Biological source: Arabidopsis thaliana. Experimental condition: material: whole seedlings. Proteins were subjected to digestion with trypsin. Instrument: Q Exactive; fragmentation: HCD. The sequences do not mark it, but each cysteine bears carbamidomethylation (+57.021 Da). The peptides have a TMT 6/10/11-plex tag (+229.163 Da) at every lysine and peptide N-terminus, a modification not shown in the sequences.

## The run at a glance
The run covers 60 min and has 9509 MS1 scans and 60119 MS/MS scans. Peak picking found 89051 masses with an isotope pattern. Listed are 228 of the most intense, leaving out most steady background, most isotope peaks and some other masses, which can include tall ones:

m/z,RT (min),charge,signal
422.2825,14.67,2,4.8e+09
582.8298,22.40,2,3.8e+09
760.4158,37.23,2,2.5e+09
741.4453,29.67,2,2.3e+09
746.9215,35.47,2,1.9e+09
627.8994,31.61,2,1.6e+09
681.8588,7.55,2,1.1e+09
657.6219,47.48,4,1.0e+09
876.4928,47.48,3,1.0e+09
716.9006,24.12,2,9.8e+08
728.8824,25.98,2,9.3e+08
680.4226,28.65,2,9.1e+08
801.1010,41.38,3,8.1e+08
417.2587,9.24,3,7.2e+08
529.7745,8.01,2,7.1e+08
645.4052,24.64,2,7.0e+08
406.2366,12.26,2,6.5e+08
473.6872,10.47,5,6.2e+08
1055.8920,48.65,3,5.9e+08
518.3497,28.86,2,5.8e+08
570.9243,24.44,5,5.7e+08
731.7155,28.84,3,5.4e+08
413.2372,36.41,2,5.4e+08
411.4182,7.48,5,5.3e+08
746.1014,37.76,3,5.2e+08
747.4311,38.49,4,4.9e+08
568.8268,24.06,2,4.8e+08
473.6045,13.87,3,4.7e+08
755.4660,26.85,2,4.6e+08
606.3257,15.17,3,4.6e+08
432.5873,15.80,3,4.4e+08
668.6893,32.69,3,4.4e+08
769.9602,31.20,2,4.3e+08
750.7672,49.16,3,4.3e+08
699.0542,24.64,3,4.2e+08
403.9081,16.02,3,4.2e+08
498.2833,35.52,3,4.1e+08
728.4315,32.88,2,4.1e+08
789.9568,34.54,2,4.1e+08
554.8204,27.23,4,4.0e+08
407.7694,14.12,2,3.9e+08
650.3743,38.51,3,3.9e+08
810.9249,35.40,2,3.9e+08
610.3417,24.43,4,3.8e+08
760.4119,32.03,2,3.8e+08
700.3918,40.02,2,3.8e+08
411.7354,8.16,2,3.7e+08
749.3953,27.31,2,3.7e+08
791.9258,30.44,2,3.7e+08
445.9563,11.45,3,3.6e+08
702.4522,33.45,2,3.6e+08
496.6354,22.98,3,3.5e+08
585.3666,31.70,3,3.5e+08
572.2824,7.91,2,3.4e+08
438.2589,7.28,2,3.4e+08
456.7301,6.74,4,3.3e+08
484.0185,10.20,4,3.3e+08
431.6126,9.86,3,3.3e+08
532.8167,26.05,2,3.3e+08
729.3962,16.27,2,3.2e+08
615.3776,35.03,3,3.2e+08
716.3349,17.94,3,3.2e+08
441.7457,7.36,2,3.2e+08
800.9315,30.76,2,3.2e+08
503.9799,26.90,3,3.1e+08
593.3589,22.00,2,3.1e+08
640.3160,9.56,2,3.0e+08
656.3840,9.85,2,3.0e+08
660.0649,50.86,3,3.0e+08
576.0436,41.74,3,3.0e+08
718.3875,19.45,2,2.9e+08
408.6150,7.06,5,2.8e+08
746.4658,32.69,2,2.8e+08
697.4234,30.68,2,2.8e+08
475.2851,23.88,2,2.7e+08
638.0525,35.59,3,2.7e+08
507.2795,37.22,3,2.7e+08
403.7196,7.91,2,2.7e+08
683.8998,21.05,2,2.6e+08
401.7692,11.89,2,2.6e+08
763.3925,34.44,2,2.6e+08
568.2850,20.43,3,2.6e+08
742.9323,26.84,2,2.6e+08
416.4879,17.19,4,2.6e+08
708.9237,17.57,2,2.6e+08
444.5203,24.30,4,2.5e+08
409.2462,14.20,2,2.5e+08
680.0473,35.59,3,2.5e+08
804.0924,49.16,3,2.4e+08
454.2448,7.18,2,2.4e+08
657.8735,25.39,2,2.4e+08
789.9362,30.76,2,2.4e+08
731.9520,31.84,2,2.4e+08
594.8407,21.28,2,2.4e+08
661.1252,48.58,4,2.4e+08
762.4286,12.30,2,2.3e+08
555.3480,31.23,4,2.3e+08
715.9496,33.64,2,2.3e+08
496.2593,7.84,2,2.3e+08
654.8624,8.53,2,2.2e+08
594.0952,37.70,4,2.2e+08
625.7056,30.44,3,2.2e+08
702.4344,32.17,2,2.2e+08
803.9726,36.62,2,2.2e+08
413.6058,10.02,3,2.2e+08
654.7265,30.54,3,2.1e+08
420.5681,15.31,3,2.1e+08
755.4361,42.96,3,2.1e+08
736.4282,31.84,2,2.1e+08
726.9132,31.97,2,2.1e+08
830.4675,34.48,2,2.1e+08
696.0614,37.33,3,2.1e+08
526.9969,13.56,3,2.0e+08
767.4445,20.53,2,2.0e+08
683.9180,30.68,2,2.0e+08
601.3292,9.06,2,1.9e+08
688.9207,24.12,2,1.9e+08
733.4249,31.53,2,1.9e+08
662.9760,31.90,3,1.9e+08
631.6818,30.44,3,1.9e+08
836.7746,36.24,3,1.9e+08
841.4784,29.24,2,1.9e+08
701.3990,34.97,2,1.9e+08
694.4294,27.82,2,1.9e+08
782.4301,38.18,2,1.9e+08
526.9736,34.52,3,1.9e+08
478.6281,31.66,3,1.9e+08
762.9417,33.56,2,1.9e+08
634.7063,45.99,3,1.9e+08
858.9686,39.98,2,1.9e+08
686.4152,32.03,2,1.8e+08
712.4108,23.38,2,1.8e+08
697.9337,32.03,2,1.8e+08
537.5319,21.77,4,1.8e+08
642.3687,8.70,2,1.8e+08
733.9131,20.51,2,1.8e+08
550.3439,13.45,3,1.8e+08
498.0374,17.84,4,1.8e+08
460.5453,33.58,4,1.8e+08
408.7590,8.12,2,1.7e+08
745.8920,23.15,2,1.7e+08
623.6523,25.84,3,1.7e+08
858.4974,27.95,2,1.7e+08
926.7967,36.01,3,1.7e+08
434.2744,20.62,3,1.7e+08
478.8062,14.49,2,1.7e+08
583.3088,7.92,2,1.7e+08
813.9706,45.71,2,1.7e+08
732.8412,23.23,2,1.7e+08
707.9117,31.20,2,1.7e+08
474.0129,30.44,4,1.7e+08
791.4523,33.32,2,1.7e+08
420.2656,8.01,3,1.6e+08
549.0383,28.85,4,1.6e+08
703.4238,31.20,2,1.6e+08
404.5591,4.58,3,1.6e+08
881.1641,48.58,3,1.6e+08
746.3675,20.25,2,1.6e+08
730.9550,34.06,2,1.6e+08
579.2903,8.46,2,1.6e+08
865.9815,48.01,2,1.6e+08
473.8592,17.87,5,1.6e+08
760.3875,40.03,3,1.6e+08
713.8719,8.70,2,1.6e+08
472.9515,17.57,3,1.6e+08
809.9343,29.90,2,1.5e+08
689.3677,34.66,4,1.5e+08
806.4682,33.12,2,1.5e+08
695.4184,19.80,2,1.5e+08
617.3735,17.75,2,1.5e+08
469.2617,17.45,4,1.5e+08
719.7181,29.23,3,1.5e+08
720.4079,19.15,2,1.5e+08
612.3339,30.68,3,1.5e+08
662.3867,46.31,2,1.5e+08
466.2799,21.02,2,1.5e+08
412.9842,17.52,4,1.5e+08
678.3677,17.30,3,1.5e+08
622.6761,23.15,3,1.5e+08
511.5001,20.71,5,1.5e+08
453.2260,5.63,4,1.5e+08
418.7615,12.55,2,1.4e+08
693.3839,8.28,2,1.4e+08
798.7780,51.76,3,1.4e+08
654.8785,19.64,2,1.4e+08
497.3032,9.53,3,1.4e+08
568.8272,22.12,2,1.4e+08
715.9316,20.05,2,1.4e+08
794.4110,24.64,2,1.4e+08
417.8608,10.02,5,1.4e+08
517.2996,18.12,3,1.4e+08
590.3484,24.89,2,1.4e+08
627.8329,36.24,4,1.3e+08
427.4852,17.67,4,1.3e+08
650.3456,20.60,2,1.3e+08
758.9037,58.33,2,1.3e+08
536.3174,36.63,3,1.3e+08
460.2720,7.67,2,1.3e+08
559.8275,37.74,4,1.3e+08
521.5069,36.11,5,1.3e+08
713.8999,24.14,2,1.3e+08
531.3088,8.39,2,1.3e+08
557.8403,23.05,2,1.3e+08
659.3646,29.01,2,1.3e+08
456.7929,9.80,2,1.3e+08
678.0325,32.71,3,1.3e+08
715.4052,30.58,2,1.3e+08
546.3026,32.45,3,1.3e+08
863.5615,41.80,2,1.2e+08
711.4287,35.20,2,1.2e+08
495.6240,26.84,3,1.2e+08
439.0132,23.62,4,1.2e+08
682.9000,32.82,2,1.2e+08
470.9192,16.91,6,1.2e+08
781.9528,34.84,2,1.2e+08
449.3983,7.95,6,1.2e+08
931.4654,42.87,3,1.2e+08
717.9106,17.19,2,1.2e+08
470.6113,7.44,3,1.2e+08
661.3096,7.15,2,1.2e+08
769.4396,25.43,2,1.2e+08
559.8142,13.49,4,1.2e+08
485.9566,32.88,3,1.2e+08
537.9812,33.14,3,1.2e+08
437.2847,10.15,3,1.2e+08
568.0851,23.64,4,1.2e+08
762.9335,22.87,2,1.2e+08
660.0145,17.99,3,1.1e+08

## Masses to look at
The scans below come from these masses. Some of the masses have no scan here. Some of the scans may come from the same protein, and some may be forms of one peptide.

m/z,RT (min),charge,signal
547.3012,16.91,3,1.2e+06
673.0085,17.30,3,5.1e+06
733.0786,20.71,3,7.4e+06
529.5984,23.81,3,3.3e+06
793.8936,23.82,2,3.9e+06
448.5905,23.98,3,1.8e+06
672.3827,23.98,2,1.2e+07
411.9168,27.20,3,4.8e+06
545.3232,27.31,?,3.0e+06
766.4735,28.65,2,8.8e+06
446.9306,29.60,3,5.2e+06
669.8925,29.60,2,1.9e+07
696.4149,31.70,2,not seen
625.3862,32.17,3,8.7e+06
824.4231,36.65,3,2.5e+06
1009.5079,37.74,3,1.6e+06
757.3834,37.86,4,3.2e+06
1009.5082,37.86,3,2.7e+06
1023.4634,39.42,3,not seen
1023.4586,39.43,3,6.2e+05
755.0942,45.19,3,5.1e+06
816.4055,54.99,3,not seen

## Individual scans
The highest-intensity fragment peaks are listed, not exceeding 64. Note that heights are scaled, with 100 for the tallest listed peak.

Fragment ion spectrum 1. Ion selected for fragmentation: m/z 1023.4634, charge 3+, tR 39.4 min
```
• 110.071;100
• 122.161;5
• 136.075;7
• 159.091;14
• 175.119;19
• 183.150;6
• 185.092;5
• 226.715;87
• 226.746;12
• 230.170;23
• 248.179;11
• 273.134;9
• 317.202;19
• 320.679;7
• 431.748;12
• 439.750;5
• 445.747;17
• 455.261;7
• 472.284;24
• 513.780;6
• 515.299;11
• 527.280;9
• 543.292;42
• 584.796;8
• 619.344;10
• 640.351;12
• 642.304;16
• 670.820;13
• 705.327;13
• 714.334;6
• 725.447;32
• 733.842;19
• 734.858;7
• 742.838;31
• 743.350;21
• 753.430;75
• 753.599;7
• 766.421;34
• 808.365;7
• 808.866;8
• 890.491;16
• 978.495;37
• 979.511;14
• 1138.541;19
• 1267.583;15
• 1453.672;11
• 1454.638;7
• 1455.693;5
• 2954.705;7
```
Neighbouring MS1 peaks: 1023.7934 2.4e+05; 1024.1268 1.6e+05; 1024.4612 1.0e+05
Ion assignments: 175.119: y1 | 472.284: y4 | 619.344: y5 | 766.421: y6 | 978.495: y8 | 1138.541: y9 | 1267.583: y10 | 1453.672: y11 | 317.202: b1 | 543.292: b3 | 640.351: b4 | 753.430: b5 | 890.491: b6 | 445.747: b6++ | 527.280: b7++ | 584.796: b8++ | 642.304: b9++ | 670.820: b10++ | 714.334: b11++ | 742.838: b12++ | 808.365: b13++ | 455.261: y4-NH3 | 705.327: b11-H2O++ | 733.842: b12-H2O++ | 515.299: a3 | 725.447: a5 | 110.071: Imm-H | 136.075: Imm-Y | 159.091: Imm-W | 230.170: whole tag | 743.350: b12++ isotope | 808.866: b13++ isotope | 979.511: y8 isotope
Proposed peptide: SPEPLHYDDGSGMWECPDFFPVTR
Estimated probability: 99%

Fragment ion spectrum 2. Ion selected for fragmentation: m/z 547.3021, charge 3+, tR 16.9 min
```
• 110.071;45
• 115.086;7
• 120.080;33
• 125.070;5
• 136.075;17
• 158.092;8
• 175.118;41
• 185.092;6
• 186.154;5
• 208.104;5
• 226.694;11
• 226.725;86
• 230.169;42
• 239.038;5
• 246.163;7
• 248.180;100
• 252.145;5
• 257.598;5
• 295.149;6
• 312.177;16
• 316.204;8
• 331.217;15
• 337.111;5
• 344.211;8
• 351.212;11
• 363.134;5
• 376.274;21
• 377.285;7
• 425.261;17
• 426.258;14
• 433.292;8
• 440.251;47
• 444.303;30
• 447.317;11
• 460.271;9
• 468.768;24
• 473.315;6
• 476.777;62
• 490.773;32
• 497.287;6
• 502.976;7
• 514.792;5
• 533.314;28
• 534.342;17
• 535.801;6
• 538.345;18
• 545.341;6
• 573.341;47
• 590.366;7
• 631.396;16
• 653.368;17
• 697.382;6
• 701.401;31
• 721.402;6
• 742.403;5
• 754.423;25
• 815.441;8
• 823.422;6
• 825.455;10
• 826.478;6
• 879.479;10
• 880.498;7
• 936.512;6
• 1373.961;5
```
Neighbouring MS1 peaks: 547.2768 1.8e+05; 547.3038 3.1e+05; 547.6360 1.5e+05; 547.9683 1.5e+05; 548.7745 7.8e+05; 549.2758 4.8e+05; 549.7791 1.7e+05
Ion assignments: 175.118: y1 | 312.177: y2 | 425.261: y3 | 538.345: y4 | 653.368: y5 | 754.423: y6 | 825.455: y7 | 331.217: b1 | 444.303: b2 | 573.341: b3 | 701.401: b4 | 815.441: b5 | 158.092: y1-NH3 | 295.149: y2-NH3 | 110.071: Imm-H | 230.169: whole tag
Proposed peptide: TLEQNATDIIHR
Estimated probability: 99%

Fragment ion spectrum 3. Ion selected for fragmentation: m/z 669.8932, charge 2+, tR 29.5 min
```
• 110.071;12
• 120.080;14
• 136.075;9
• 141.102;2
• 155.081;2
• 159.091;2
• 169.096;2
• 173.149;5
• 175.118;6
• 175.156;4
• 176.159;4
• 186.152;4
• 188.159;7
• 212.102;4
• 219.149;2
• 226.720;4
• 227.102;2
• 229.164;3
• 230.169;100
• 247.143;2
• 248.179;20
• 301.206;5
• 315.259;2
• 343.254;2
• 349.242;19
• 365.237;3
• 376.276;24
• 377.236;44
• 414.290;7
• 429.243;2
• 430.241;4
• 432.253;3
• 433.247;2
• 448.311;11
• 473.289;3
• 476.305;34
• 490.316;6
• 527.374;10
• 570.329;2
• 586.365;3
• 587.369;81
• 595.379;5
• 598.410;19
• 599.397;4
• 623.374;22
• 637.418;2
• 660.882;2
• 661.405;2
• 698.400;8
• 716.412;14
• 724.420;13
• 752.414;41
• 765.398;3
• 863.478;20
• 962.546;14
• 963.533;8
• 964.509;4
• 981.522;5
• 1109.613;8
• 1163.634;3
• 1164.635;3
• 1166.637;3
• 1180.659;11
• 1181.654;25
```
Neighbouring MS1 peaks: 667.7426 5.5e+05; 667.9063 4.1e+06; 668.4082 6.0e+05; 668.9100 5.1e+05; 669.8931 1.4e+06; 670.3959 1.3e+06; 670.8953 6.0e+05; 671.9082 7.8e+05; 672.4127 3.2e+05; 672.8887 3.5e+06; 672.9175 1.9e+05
Ion assignments: 376.276: y1 | 490.316: y2 | 587.369: y3 | 716.412: y4 | 863.478: y5 | 962.546: y6 | 377.236: b1 | 476.305: b2 | 623.374: b3 | 752.414: b4 | 473.289: y2-NH3 | 698.400: y4-H2O | 349.242: a1 | 448.311: a2 | 595.379: a3 | 724.420: a4 | 660.882: p-H2O++ | 212.102: internal-PN | 219.149: internal-VF-CO | 227.102: internal-EP | 247.143: internal-VF | 120.080: Imm-F | 230.169: whole tag
Proposed peptide: FVFEPNK
Estimated probability: 99%

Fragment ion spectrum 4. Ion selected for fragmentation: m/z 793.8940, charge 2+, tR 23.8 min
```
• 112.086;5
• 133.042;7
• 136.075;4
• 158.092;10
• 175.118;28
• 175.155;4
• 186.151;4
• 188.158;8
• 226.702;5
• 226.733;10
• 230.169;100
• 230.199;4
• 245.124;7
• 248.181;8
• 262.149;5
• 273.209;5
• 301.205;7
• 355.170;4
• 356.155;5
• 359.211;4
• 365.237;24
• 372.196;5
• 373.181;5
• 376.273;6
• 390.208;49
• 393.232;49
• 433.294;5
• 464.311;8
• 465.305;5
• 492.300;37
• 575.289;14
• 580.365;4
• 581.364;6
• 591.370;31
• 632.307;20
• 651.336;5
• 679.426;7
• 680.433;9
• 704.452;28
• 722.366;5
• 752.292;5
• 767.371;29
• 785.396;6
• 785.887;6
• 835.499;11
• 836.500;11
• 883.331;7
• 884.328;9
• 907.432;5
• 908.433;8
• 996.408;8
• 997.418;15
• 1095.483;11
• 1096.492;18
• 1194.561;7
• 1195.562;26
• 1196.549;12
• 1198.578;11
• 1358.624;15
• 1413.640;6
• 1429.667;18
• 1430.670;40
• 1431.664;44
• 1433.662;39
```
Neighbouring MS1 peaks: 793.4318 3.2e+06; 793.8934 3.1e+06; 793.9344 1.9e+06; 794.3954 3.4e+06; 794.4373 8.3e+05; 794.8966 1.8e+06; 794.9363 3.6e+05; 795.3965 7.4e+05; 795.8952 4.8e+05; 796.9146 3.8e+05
Ion assignments: 175.118: y1 | 262.149: y2 | 390.208: y3 | 752.292: y6 | 883.331: y7 | 996.408: y8 | 1095.483: y9 | 1194.561: y10 | 393.232: b1 | 492.300: b2 | 591.370: b3 | 704.452: b4 | 835.499: b5 | 158.092: y1-NH3 | 245.124: y2-NH3 | 372.196: y3-H2O | 373.181: y3-NH3 | 365.237: a1 | 464.311: a2 | 785.396: p-NH3++ | 112.086: Imm-R-NH3 | 133.042: Imm-C(cam) | 136.075: Imm-Y | 230.169: whole tag | 785.887: p-NH3++ isotope | 836.500: b5 isotope
Proposed peptide: YVVLMCSDQSR
Estimated probability: 99%

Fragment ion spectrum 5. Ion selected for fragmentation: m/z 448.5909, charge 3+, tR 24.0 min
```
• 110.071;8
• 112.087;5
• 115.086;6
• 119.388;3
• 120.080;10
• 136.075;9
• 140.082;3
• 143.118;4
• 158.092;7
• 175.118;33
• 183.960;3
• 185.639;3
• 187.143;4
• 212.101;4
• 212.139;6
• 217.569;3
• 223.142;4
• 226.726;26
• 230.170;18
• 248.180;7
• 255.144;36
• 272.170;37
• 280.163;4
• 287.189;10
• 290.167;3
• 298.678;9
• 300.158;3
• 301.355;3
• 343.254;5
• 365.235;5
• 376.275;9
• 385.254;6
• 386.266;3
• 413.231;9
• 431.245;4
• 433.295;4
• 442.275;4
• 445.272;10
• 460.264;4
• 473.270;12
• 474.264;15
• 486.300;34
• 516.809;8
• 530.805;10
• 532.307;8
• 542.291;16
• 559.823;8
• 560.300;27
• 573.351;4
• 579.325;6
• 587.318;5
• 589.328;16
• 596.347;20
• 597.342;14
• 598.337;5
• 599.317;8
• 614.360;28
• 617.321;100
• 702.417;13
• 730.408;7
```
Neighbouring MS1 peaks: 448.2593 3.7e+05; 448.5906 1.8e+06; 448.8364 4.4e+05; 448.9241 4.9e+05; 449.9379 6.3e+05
Ion assignments: 175.118: y1 | 272.170: y2 | 385.254: y3 | 486.300: y4 | 614.360: y5 | 287.189: b1 | 473.270: b2 | 560.300: b3 | 617.321: b4 | 730.408: b5 | 158.092: y1-NH3 | 255.144: y2-NH3 | 596.347: y5-H2O | 298.678: y5-H2O++ | 542.291: b3-H2O | 599.317: b4-H2O | 445.272: a2 | 532.307: a3 | 589.328: a4 | 702.417: a5 | 112.087: Imm-R-NH3 | 230.170: whole tag | 597.342: y5-H2O isotope | 598.337: y5-H2O 2nd isotope
Proposed peptide: GWSGIQTIPR
Estimated probability: 99%

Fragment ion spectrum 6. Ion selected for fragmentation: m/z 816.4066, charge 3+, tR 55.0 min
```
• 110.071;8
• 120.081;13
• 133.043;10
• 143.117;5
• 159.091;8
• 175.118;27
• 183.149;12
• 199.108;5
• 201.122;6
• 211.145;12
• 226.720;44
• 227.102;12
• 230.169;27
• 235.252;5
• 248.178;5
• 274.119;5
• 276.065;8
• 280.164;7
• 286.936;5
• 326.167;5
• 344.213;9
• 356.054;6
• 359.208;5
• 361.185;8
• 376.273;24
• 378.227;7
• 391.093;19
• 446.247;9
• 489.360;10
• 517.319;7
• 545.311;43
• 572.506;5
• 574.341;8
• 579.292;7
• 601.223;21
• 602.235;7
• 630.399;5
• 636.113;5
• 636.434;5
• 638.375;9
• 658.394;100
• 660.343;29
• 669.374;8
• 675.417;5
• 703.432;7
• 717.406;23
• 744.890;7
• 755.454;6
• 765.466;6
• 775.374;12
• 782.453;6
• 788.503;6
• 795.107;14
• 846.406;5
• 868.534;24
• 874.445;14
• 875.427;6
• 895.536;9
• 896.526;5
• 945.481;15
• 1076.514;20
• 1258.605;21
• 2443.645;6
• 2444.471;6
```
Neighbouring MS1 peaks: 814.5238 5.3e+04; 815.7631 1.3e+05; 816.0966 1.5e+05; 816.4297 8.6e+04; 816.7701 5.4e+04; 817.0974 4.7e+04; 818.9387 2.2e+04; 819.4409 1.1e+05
Ion assignments: 175.118: y1 | 361.185: y3 | 660.343: y5 | 775.374: y6 | 874.445: y7 | 945.481: y8 | 1076.514: y9 | 359.208: b1 | 446.247: b2 | 545.311: b3 | 658.394: b4 | 755.454: b5 | 868.534: b6 | 1258.605: b9 | 517.319: a3 | 630.399: a4 | 183.149: internal-LP-CO | 211.145: internal-LP | 274.119: internal-IC | 276.065: internal-CD | 391.093: internal-CDD | 601.223: internal-PICDD | 133.043: Imm-C(cam) | 159.091: Imm-W | 230.169: whole tag | 602.235: internal-PICDD isotope
Proposed peptide: ESVLPICDDIMAVDWIADR
Estimated probability: 99%

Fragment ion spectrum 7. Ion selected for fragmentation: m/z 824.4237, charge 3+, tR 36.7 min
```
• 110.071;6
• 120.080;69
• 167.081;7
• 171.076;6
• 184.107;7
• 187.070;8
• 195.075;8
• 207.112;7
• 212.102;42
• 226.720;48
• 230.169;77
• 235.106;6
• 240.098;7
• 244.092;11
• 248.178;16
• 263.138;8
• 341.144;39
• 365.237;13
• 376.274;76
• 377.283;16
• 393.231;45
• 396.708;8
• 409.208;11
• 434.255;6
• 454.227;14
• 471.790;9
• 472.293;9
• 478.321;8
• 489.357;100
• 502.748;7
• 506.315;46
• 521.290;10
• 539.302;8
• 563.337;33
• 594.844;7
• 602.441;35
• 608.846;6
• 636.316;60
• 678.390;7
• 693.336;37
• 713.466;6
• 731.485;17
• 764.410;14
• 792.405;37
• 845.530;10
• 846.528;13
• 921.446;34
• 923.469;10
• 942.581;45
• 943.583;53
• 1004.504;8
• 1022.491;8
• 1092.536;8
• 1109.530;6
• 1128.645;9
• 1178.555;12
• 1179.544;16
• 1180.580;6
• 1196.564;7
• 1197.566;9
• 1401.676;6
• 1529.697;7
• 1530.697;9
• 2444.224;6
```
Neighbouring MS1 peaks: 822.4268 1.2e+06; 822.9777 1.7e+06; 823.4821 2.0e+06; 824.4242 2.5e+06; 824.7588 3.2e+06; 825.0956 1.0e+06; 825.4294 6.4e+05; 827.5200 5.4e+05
Ion assignments: 376.274: y1 | 489.357: y2 | 602.441: y3 | 731.485: y4 | 845.530: y5 | 942.581: y6 | 471.790: y6++ | 1128.645: y8 | 434.255: b2 | 521.290: b3 | 636.316: b4 | 693.336: b5 | 792.405: b6 | 921.446: b7 | 1022.491: b8 | 1109.530: b9 | 1196.564: b10 | 1529.697: b13 | 713.466: y4-H2O | 1178.555: b10-H2O | 1179.544: b10-NH3 | 764.410: a6 | 184.107: internal-PN-CO | 187.070: internal-GE | 207.112: internal-SF-CO | 212.102: internal-PN | 235.106: internal-SF | 244.092: internal-NE | 341.144: internal-EPN | 454.227: internal-PNEI | 120.080: Imm-F | 230.169: whole tag | 377.283: y1 isotope | 472.293: y6++ isotope | 943.583: y6 isotope | 1197.566: b10 isotope | 1530.697: b13 isotope
Proposed peptide: FGSN(deam)GVETSSFGEPNEILK
Estimated probability: 99%

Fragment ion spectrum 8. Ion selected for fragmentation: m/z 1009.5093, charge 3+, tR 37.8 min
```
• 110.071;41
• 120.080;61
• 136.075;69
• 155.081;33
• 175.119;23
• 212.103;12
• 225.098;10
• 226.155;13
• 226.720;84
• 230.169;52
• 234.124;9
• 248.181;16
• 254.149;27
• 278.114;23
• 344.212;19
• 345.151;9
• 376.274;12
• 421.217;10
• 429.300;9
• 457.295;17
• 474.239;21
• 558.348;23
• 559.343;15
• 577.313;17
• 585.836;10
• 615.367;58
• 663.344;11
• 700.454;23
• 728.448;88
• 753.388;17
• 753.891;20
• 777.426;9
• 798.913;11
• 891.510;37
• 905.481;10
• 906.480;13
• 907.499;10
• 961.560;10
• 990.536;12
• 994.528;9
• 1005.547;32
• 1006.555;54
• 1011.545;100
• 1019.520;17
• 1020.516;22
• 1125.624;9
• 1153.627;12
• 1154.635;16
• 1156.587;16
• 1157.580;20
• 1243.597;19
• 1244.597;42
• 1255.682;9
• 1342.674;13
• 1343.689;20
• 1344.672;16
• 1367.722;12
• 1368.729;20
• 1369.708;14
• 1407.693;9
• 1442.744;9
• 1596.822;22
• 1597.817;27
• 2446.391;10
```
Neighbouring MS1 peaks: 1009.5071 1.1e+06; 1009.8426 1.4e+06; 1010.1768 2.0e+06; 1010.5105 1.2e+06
Ion assignments: 175.119: y1 | 344.212: b1 | 457.295: b2 | 558.348: b3 | 615.367: b4 | 728.448: b5 | 891.510: b6 | 1005.547: b7 | 1367.722: b10 | 421.217: y3-CH4SO | 663.344: y5-CH4SO | 905.481: y7-CH4SO | 1019.520: y8-CH4SO | 1156.587: y9-CH4SO | 1243.597: y10-CH4SO | 1342.674: y11-CH4SO | 1020.516: b17-H2O++ | 429.300: a2 | 700.454: a5 | 254.149: internal-PGV | 577.313: internal-PGVVSH | 110.071: Imm-H | 120.080: Imm-F | 136.075: Imm-Y | 230.169: whole tag | 559.343: b3 isotope | 1157.580: y9-CH4SO isotope | 1343.689: y11-CH4SO isotope | 1344.672: y11-CH4SO 2nd isotope | 1368.729: b10 isotope
Proposed peptide: NLTGIYNFTNPGVVSHNEILEM(ox)YR
Estimated probability: 90%

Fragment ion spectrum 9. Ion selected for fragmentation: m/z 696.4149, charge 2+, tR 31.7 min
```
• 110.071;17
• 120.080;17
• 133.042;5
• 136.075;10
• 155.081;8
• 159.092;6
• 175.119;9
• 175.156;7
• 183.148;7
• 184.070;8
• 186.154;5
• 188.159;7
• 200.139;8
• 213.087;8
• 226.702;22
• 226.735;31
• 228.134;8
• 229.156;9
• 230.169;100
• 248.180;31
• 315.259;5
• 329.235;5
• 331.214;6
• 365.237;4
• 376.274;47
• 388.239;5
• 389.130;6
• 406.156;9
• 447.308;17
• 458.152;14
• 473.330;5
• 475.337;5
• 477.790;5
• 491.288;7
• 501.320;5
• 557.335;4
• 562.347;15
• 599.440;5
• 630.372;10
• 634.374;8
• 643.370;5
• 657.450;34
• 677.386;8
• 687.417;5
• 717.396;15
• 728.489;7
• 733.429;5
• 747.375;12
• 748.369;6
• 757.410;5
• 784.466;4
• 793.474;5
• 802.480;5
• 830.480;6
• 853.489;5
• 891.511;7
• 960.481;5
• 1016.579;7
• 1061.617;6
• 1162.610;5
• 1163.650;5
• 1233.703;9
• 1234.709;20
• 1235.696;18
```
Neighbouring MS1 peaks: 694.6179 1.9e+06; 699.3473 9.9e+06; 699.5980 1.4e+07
Ion assignments: 376.274: y1 | 562.347: y2 | 891.511: y5 | 1061.617: y7 | 331.214: b1 | 388.239: b2 | 501.320: b3 | 630.372: b4 | 717.396: b5 | 830.480: b6 | 473.330: a3 | 802.480: a6 | 687.417: p-H2O++ | 159.092: Imm-W | 230.169: whole tag
Proposed peptide: TGLESIWK
Estimated probability: 99%

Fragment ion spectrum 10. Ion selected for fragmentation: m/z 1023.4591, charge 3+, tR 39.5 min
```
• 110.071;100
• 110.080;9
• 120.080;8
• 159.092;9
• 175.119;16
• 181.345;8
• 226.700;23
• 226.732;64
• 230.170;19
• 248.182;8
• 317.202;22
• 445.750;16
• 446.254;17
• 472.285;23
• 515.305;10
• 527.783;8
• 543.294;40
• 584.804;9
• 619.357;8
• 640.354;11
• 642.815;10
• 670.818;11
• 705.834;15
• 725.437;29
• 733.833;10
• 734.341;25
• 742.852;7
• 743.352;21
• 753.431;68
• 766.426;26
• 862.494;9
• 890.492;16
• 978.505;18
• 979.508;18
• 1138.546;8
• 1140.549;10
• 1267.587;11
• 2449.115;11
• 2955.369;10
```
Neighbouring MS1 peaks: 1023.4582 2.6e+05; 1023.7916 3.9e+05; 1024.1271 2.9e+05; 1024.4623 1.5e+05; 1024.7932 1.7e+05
The same precursor as scan 1 and at about the same time. Shared peaks include scan 1's b12++, y1, y4, y5, y6, y8, y9 and y10.
Ion assignments: 175.119: y1 | 472.285: y4 | 619.357: y5 | 766.426: y6 | 978.505: y8 | 1138.546: y9 | 1267.587: y10 | 317.202: b1 | 543.294: b3 | 640.354: b4 | 753.431: b5 | 890.492: b6 | 445.750: b6++ | 584.804: b8++ | 670.818: b10++ | 742.852: b12++ | 733.833: b12-H2O++ | 515.305: a3 | 725.437: a5 | 862.494: a6 | 110.071: Imm-H | 120.080: Imm-F | 159.092: Imm-W | 230.170: whole tag | 446.254: b6++ isotope | 979.508: y8 isotope
Proposed peptide: SPEPLHYDDGSGMWECPDFFPVTR
Estimated probability: 99%

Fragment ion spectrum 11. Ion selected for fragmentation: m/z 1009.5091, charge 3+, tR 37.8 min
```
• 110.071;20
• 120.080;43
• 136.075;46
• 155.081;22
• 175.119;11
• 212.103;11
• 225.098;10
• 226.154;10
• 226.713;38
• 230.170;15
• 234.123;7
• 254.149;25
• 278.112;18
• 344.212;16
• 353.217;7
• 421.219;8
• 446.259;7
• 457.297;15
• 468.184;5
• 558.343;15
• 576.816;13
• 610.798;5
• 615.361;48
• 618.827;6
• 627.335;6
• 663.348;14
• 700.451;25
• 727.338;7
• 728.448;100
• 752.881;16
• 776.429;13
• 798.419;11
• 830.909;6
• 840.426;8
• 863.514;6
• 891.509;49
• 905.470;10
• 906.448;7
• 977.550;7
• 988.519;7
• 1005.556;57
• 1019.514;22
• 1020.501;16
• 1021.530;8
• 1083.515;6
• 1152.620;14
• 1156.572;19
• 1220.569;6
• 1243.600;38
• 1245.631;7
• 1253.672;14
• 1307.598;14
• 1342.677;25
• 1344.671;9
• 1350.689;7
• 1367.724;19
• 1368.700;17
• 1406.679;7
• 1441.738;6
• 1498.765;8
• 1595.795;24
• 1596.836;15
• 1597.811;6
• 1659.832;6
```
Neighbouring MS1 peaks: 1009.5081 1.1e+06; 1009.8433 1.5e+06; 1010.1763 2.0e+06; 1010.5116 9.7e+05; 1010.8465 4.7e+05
Same precursor as scan 8 and at about the same time. Recurring here: scan 8's b2, b3, b4, b5, b6, b7, b10 and y1.
Ion assignments: 175.119: y1 | 727.338: y5 | 840.426: y6 | 1083.515: y8 | 1220.569: y9 | 1307.598: y10 | 1406.679: y11 | 1659.832: y14 | 344.212: b1 | 457.297: b2 | 558.343: b3 | 615.361: b4 | 728.448: b5 | 891.509: b6 | 1005.556: b7 | 1152.620: b8 | 1253.672: b9 | 1367.724: b10 | 421.219: y3-CH4SO | 468.184: y3-NH3 | 663.348: y5-CH4SO | 776.429: y6-CH4SO | 905.470: y7-CH4SO | 1019.514: y8-CH4SO | 1156.572: y9-CH4SO | 1243.600: y10-CH4SO | 1342.677: y11-CH4SO | 1441.738: y12-CH4SO | 1498.765: y13-CH4SO | 1595.795: y14-CH4SO | 988.519: b7-NH3 | 1350.689: b10-NH3 | 700.451: a5 | 863.514: a6 | 977.550: a7 | 155.081: internal-PG | 212.103: internal-NP | 225.098: internal-SH | 254.149: internal-PGV | 278.112: internal-YN | 353.217: internal-PGVV | 110.071: Imm-H | 120.080: Imm-F | 136.075: Imm-Y | 230.170: whole tag | 1020.501: y8-CH4SO isotope
Proposed peptide: NLTGIYNFTNPGVVSHNEILEM(ox)YR
Estimated probability: 99%

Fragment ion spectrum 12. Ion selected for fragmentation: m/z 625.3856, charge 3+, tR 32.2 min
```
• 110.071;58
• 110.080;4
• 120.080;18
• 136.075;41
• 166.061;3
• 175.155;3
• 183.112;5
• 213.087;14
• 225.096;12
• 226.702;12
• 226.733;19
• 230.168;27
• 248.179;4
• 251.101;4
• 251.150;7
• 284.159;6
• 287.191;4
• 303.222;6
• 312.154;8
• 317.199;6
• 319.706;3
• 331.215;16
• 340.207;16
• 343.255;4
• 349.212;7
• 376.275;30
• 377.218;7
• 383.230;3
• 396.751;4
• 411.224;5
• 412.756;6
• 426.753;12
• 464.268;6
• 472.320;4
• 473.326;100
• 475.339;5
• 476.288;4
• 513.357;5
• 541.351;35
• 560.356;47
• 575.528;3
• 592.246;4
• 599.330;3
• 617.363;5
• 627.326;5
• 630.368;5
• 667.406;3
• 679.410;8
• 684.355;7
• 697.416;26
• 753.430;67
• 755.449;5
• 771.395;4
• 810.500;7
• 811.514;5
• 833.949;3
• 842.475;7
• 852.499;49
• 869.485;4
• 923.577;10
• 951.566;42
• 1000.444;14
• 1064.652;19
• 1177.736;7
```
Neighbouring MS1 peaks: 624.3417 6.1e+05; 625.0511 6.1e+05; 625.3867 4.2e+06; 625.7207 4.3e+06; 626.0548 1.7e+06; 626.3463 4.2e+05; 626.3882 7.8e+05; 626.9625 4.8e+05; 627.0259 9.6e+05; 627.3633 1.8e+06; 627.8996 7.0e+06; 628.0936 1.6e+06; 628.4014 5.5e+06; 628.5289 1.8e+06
Ion assignments: 376.275: y1 | 473.326: y2 | 560.356: y3 | 697.416: y4 | 349.212: y4++ | 810.500: y5 | 923.577: y6 | 667.406: y10++ | 331.215: b1 | 541.351: b3 | 753.430: b5 | 852.499: b6 | 951.566: b7 | 1064.652: b8 | 1177.736: b9 | 679.410: y4-H2O | 340.207: y4-H2O++ | 396.751: y5-H2O++ | 303.222: a1 | 513.357: a3 | 213.087: internal-PD | 225.096: internal-HS | 251.150: internal-IH | 312.154: internal-PDV | 411.224: internal-PDVV | 110.071: Imm-H | 230.168: whole tag | 811.514: y5 isotope
Proposed peptide: TPLPDVVIIHSPK
Estimated probability: 99%

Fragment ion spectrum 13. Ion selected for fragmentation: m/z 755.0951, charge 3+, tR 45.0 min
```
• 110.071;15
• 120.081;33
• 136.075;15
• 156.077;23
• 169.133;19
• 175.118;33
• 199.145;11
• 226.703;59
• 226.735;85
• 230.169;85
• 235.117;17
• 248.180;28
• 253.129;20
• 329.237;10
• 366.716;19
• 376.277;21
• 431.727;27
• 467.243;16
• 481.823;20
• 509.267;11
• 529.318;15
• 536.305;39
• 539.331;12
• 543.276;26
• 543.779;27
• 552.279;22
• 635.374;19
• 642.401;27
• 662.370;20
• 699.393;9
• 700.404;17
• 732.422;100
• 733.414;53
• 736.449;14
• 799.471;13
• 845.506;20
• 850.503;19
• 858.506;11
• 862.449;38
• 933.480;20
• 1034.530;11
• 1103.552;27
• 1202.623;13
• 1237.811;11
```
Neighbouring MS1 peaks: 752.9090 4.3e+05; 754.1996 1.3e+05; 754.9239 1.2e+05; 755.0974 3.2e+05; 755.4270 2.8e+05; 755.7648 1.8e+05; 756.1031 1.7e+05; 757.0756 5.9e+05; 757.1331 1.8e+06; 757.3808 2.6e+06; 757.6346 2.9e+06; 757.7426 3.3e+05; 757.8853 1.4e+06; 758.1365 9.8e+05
Ion assignments: 376.277: y1 | 536.305: y2 | 635.374: y3 | 732.422: y4 | 366.716: y4++ | 845.506: y5 | 662.370: b4 | 733.414: b5 | 862.449: b6 | 933.480: b7 | 1034.530: b8 | 1103.552: b9-H2O | 1202.623: b10-H2O | 120.081: Imm-F | 230.169: whole tag
Proposed peptide: FGEVAEATSVVVLPVCK
Estimated probability: 99%

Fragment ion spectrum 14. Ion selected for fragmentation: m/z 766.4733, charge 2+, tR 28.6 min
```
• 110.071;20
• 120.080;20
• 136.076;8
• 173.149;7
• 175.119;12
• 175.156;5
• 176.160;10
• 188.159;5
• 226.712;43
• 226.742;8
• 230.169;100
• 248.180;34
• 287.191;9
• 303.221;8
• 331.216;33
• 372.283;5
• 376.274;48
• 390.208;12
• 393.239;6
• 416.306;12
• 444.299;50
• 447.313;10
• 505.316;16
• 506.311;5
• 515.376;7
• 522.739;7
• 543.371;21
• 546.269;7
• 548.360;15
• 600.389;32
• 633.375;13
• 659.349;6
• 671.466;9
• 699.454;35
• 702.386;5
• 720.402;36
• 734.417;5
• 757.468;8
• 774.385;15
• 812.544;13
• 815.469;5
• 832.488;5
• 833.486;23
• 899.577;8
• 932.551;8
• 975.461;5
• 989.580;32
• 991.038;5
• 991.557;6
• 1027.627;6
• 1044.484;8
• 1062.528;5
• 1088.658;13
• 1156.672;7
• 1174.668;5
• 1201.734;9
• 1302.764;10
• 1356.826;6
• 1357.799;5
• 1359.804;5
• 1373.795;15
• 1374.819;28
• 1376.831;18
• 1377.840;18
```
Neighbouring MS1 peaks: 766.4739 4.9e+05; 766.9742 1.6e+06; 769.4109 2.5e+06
Ion assignments: 376.274: y1 | 505.316: y2 | 633.375: y3 | 720.402: y4 | 833.486: y5 | 932.551: y6 | 989.580: y7 | 1088.658: y8 | 1201.734: y9 | 331.216: b1 | 444.299: b2 | 543.371: b3 | 600.389: b4 | 699.454: b5 | 812.544: b6 | 899.577: b7 | 1027.627: b8 | 1156.672: b9 | 702.386: y4-H2O | 815.469: y5-H2O | 303.221: a1 | 416.306: a2 | 515.376: a3 | 671.466: a5 | 757.468: p-H2O++ | 230.169: whole tag | 506.311: y2 isotope
Proposed peptide: TLVGVISQEK
Estimated probability: 99%

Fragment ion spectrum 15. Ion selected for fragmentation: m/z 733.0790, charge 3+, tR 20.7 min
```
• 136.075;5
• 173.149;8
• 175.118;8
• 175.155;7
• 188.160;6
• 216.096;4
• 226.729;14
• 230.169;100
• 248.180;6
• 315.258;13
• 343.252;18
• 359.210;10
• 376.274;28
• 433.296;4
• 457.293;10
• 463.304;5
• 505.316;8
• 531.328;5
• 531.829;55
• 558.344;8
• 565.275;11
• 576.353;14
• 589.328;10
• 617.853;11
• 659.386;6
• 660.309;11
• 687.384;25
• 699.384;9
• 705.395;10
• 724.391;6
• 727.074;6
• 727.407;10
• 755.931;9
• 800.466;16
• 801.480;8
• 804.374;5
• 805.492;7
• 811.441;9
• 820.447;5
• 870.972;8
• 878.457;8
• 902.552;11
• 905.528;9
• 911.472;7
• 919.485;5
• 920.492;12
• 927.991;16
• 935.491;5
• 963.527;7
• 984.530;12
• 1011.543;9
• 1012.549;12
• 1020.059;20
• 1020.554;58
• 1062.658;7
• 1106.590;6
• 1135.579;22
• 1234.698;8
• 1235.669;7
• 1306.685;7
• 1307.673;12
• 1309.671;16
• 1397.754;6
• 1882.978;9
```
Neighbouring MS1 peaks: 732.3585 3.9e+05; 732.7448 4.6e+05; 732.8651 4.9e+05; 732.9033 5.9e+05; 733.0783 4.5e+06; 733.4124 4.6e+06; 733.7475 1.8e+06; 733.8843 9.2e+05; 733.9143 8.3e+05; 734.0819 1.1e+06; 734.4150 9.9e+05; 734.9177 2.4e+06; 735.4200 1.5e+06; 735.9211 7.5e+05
Ion assignments: 376.274: y1 | 505.316: y2 | 576.353: y3 | 705.395: y4 | 1062.658: y5 | 531.829: y5++ | 1234.698: y7 | 617.853: y7++ | 1397.754: y8 | 699.384: y8++ | 755.931: y9++ | 820.447: y10++ | 870.972: y11++ | 927.991: y12++ | 343.252: b1 | 457.293: b2 | 558.344: b3 | 687.384: b4 | 800.466: b5 | 963.527: b6 | 1020.554: b7 | 1135.579: b8 | 811.441: b10++ | 919.485: y12-NH3++ | 315.258: a1 | 659.386: a4 | 727.074: p-H2O+++ | 727.407: p-NH3+++ | 216.096: internal-NT | 136.075: Imm-Y | 230.169: whole tag | 801.480: b5 isotope
Proposed peptide: LNTELYGDKEAEK
Estimated probability: 99%

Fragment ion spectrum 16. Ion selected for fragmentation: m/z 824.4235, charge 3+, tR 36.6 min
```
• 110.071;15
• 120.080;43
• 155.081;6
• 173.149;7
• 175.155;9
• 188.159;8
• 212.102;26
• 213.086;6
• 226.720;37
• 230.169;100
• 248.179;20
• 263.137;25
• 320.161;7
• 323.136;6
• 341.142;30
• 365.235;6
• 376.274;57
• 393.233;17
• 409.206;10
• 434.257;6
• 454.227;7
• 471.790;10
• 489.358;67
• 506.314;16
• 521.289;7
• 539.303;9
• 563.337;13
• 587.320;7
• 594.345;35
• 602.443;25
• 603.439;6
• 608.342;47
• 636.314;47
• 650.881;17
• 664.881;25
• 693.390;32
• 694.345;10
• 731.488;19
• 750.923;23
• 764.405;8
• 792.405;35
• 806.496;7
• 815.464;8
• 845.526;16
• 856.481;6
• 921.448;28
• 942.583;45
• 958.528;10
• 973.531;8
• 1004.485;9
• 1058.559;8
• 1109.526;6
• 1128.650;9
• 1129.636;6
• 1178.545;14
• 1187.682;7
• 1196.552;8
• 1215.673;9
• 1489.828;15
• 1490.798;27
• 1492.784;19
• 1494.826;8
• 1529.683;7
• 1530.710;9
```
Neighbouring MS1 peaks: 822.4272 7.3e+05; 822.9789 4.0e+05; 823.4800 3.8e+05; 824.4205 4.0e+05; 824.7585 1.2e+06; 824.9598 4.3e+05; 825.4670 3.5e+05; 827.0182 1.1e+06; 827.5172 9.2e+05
Same precursor as scan 7 and at about the same time. Shared peaks include scan 7's y1, y2, y3, y4, y5, y6, y6++ and y8.
Ion assignments: 376.274: y1 | 489.358: y2 | 602.443: y3 | 731.488: y4 | 845.526: y5 | 942.583: y6 | 471.790: y6++ | 1128.650: y8 | 434.257: b2 | 521.289: b3 | 636.314: b4 | 792.405: b6 | 921.448: b7 | 1109.526: b9 | 1196.552: b10 | 1529.683: b13 | 1004.485: b8-H2O | 1178.545: b10-H2O | 764.405: a6 | 323.136: internal-EPN-H2O | 341.142: internal-EPN | 454.227: internal-PNEI | 120.080: Imm-F | 230.169: whole tag | 603.439: y3 isotope | 1129.636: y8 isotope | 1530.710: b13 isotope
Proposed peptide: FGSN(deam)GVETSSFGEPNEILK
Estimated probability: 99%

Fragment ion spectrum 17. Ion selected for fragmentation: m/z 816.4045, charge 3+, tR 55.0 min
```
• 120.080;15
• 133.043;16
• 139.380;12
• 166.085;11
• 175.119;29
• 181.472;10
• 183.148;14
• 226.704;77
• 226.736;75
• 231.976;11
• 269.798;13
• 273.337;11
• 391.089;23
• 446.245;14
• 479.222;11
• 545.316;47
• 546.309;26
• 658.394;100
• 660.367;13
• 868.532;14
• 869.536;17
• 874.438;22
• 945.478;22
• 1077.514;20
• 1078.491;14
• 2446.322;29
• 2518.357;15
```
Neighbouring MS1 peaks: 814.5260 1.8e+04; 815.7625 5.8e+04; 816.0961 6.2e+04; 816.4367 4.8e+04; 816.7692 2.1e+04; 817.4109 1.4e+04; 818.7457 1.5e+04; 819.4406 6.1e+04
Same precursor as scan 6 and at about the same time. Recurring here: scan 6's b2, b3, b4, b6, y1, y7 and y8.
Ion assignments: 175.119: y1 | 874.438: y7 | 945.478: y8 | 446.245: b2 | 545.316: b3 | 658.394: b4 | 868.532: b6 | 391.089: internal-CDD | 133.043: Imm-C(cam)
Proposed peptide: ESVLPICDDIMAVDWIADR
Estimated probability: 90%

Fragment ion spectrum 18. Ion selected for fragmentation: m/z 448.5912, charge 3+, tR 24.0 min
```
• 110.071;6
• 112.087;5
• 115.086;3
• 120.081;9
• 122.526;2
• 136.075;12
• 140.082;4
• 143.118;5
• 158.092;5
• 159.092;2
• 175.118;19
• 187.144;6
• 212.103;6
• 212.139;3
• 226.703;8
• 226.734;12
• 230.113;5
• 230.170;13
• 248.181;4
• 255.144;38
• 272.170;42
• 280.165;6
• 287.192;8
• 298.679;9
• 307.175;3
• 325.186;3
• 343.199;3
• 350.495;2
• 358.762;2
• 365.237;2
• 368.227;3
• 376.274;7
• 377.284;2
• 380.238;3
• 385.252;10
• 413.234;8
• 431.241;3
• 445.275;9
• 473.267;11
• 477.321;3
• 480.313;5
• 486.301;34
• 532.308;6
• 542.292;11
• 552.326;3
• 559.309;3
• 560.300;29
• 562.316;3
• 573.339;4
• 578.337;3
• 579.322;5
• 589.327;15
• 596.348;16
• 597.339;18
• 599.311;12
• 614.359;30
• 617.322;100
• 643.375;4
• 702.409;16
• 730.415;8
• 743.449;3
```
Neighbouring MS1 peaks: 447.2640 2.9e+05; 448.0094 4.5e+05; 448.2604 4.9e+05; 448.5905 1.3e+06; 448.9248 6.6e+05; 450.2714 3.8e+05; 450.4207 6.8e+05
Same precursor as scan 5 and at about the same time. The peaks in common include that scan's b2, b3, b4, y1, y2, y3, y4 and y5.
Ion assignments: 175.118: y1 | 272.170: y2 | 385.252: y3 | 486.301: y4 | 614.359: y5 | 287.192: b1 | 473.267: b2 | 560.300: b3 | 617.322: b4 | 158.092: y1-NH3 | 255.144: y2-NH3 | 368.227: y3-NH3 | 596.348: y5-H2O | 298.679: y5-H2O++ | 542.292: b3-H2O | 599.311: b4-H2O | 445.275: a2 | 532.308: a3 | 589.327: a4 | 212.103: internal-QT-H2O | 230.113: internal-QT | 325.186: internal-IQT-H2O | 343.199: internal-IQT | 112.087: Imm-R-NH3 | 159.092: Imm-W | 230.170: whole tag
Proposed peptide: GWSGIQTIPR
Estimated probability: 99%

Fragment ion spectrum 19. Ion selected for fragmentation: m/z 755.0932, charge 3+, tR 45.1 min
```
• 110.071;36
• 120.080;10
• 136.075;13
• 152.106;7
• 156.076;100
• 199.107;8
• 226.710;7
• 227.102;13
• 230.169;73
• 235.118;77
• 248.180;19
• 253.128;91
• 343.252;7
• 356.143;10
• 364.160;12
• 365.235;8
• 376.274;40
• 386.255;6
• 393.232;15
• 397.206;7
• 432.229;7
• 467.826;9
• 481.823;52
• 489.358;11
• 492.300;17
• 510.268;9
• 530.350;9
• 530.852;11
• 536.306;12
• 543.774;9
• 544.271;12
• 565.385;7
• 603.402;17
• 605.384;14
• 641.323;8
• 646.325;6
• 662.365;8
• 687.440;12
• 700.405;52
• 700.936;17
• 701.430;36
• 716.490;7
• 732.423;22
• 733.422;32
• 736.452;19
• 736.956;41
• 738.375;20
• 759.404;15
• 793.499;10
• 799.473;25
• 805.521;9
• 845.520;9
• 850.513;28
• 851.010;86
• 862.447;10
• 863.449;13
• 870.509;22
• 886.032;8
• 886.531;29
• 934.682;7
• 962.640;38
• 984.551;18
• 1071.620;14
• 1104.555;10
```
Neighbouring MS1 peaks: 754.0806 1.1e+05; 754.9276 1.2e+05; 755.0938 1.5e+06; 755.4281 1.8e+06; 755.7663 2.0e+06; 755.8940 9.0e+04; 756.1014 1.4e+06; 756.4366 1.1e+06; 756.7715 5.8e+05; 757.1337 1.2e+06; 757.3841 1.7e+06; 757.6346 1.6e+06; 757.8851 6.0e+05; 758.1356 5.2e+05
The same precursor as scan 13 and at about the same time. Shared peaks include scan 13's b4, b5, b6, y1, y2, y4 and y5.
Ion assignments: 376.274: y1 | 536.306: y2 | 732.423: y4 | 845.520: y5 | 701.430: y11++ | 851.010: y14++ | 662.365: b4 | 733.422: b5 | 862.447: b6 | 120.080: Imm-F | 230.169: whole tag
Proposed peptide: FGEVAEATSVVVLPVCK
Estimated probability: 99%

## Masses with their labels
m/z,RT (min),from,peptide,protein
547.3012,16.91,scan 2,TLEQNATDIIHR,At1g30700
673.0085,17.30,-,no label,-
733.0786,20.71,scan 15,LNTELYGDKEAEK,RAF1.2
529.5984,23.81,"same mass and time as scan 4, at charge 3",YVVLMCSDQSR,CWINV1 (or a close relative)
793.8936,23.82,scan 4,YVVLMCSDQSR,CWINV1 (or a close relative)
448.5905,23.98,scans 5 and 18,GWSGIQTIPR,CWINV1
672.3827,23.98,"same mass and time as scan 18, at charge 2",GWSGIQTIPR,CWINV1
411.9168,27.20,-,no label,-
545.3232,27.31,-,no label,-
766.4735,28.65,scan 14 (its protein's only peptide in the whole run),TLVGVISQEK,FACE1 (rests on one peptide)
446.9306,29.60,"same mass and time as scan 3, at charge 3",FVFEPNK,NRS/ER
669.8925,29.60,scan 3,FVFEPNK,NRS/ER
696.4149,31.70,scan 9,TGLESIWK,At1g30700
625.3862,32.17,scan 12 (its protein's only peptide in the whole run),TPLPDVVIIHSPK,RPS3B (rests on one peptide)
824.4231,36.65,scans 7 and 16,FGSN(deam)GVETSSFGEPNEILK,CWINV1
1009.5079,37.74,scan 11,NLTGIYNFTNPGVVSHNEILEM(ox)YR,NRS/ER
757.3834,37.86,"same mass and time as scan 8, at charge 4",NLTGIYNFTNPGVVSHNEILEM(ox)YR,NRS/ER
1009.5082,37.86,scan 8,NLTGIYNFTNPGVVSHNEILEM(ox)YR,NRS/ER
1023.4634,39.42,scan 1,SPEPLHYDDGSGMWECPDFFPVTR,CWINV1
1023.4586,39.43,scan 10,SPEPLHYDDGSGMWECPDFFPVTR,CWINV1
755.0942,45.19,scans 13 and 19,FGEVAEATSVVVLPVCK,RAF1.2
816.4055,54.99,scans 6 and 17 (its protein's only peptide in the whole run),ESVLPICDDIMAVDWIADR,UP3 (rests on one peptide)

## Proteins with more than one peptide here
- Scans 1, 4, 5, 7, 10, 16 and 18: 4 peptides of Beta-fructofuranosidase, insoluble isoenzyme CWINV1 (CWINV1, Q43866). These scans cover residues 232-274, 354-363 and 486-496 of its 584 residues. 1 of the peptides could also come from a close relative.
- Scans 2 and 9: 2 peptides of Berberine bridge enzyme-like 8 (At1g30700, Q9SA85). These scans cover residues 259-270 and 382-389 of its 527 residues.
- Scans 3, 8 and 11: 2 peptides of Bifunctional dTDP-4-dehydrorhamnose 3,5-epimerase/dTDP-4-dehydrorhamnose reductase (NRS/ER, Q9LQ04). These scans cover residues 214-237 and 289-295 of its 301 residues.
- Scans 13, 15 and 19: 2 peptides of Rubisco accumulation factor 1.2, chloroplastic (RAF1.2, Q9SR19). These scans cover residues 260-272 and 295-311 of its 449 residues.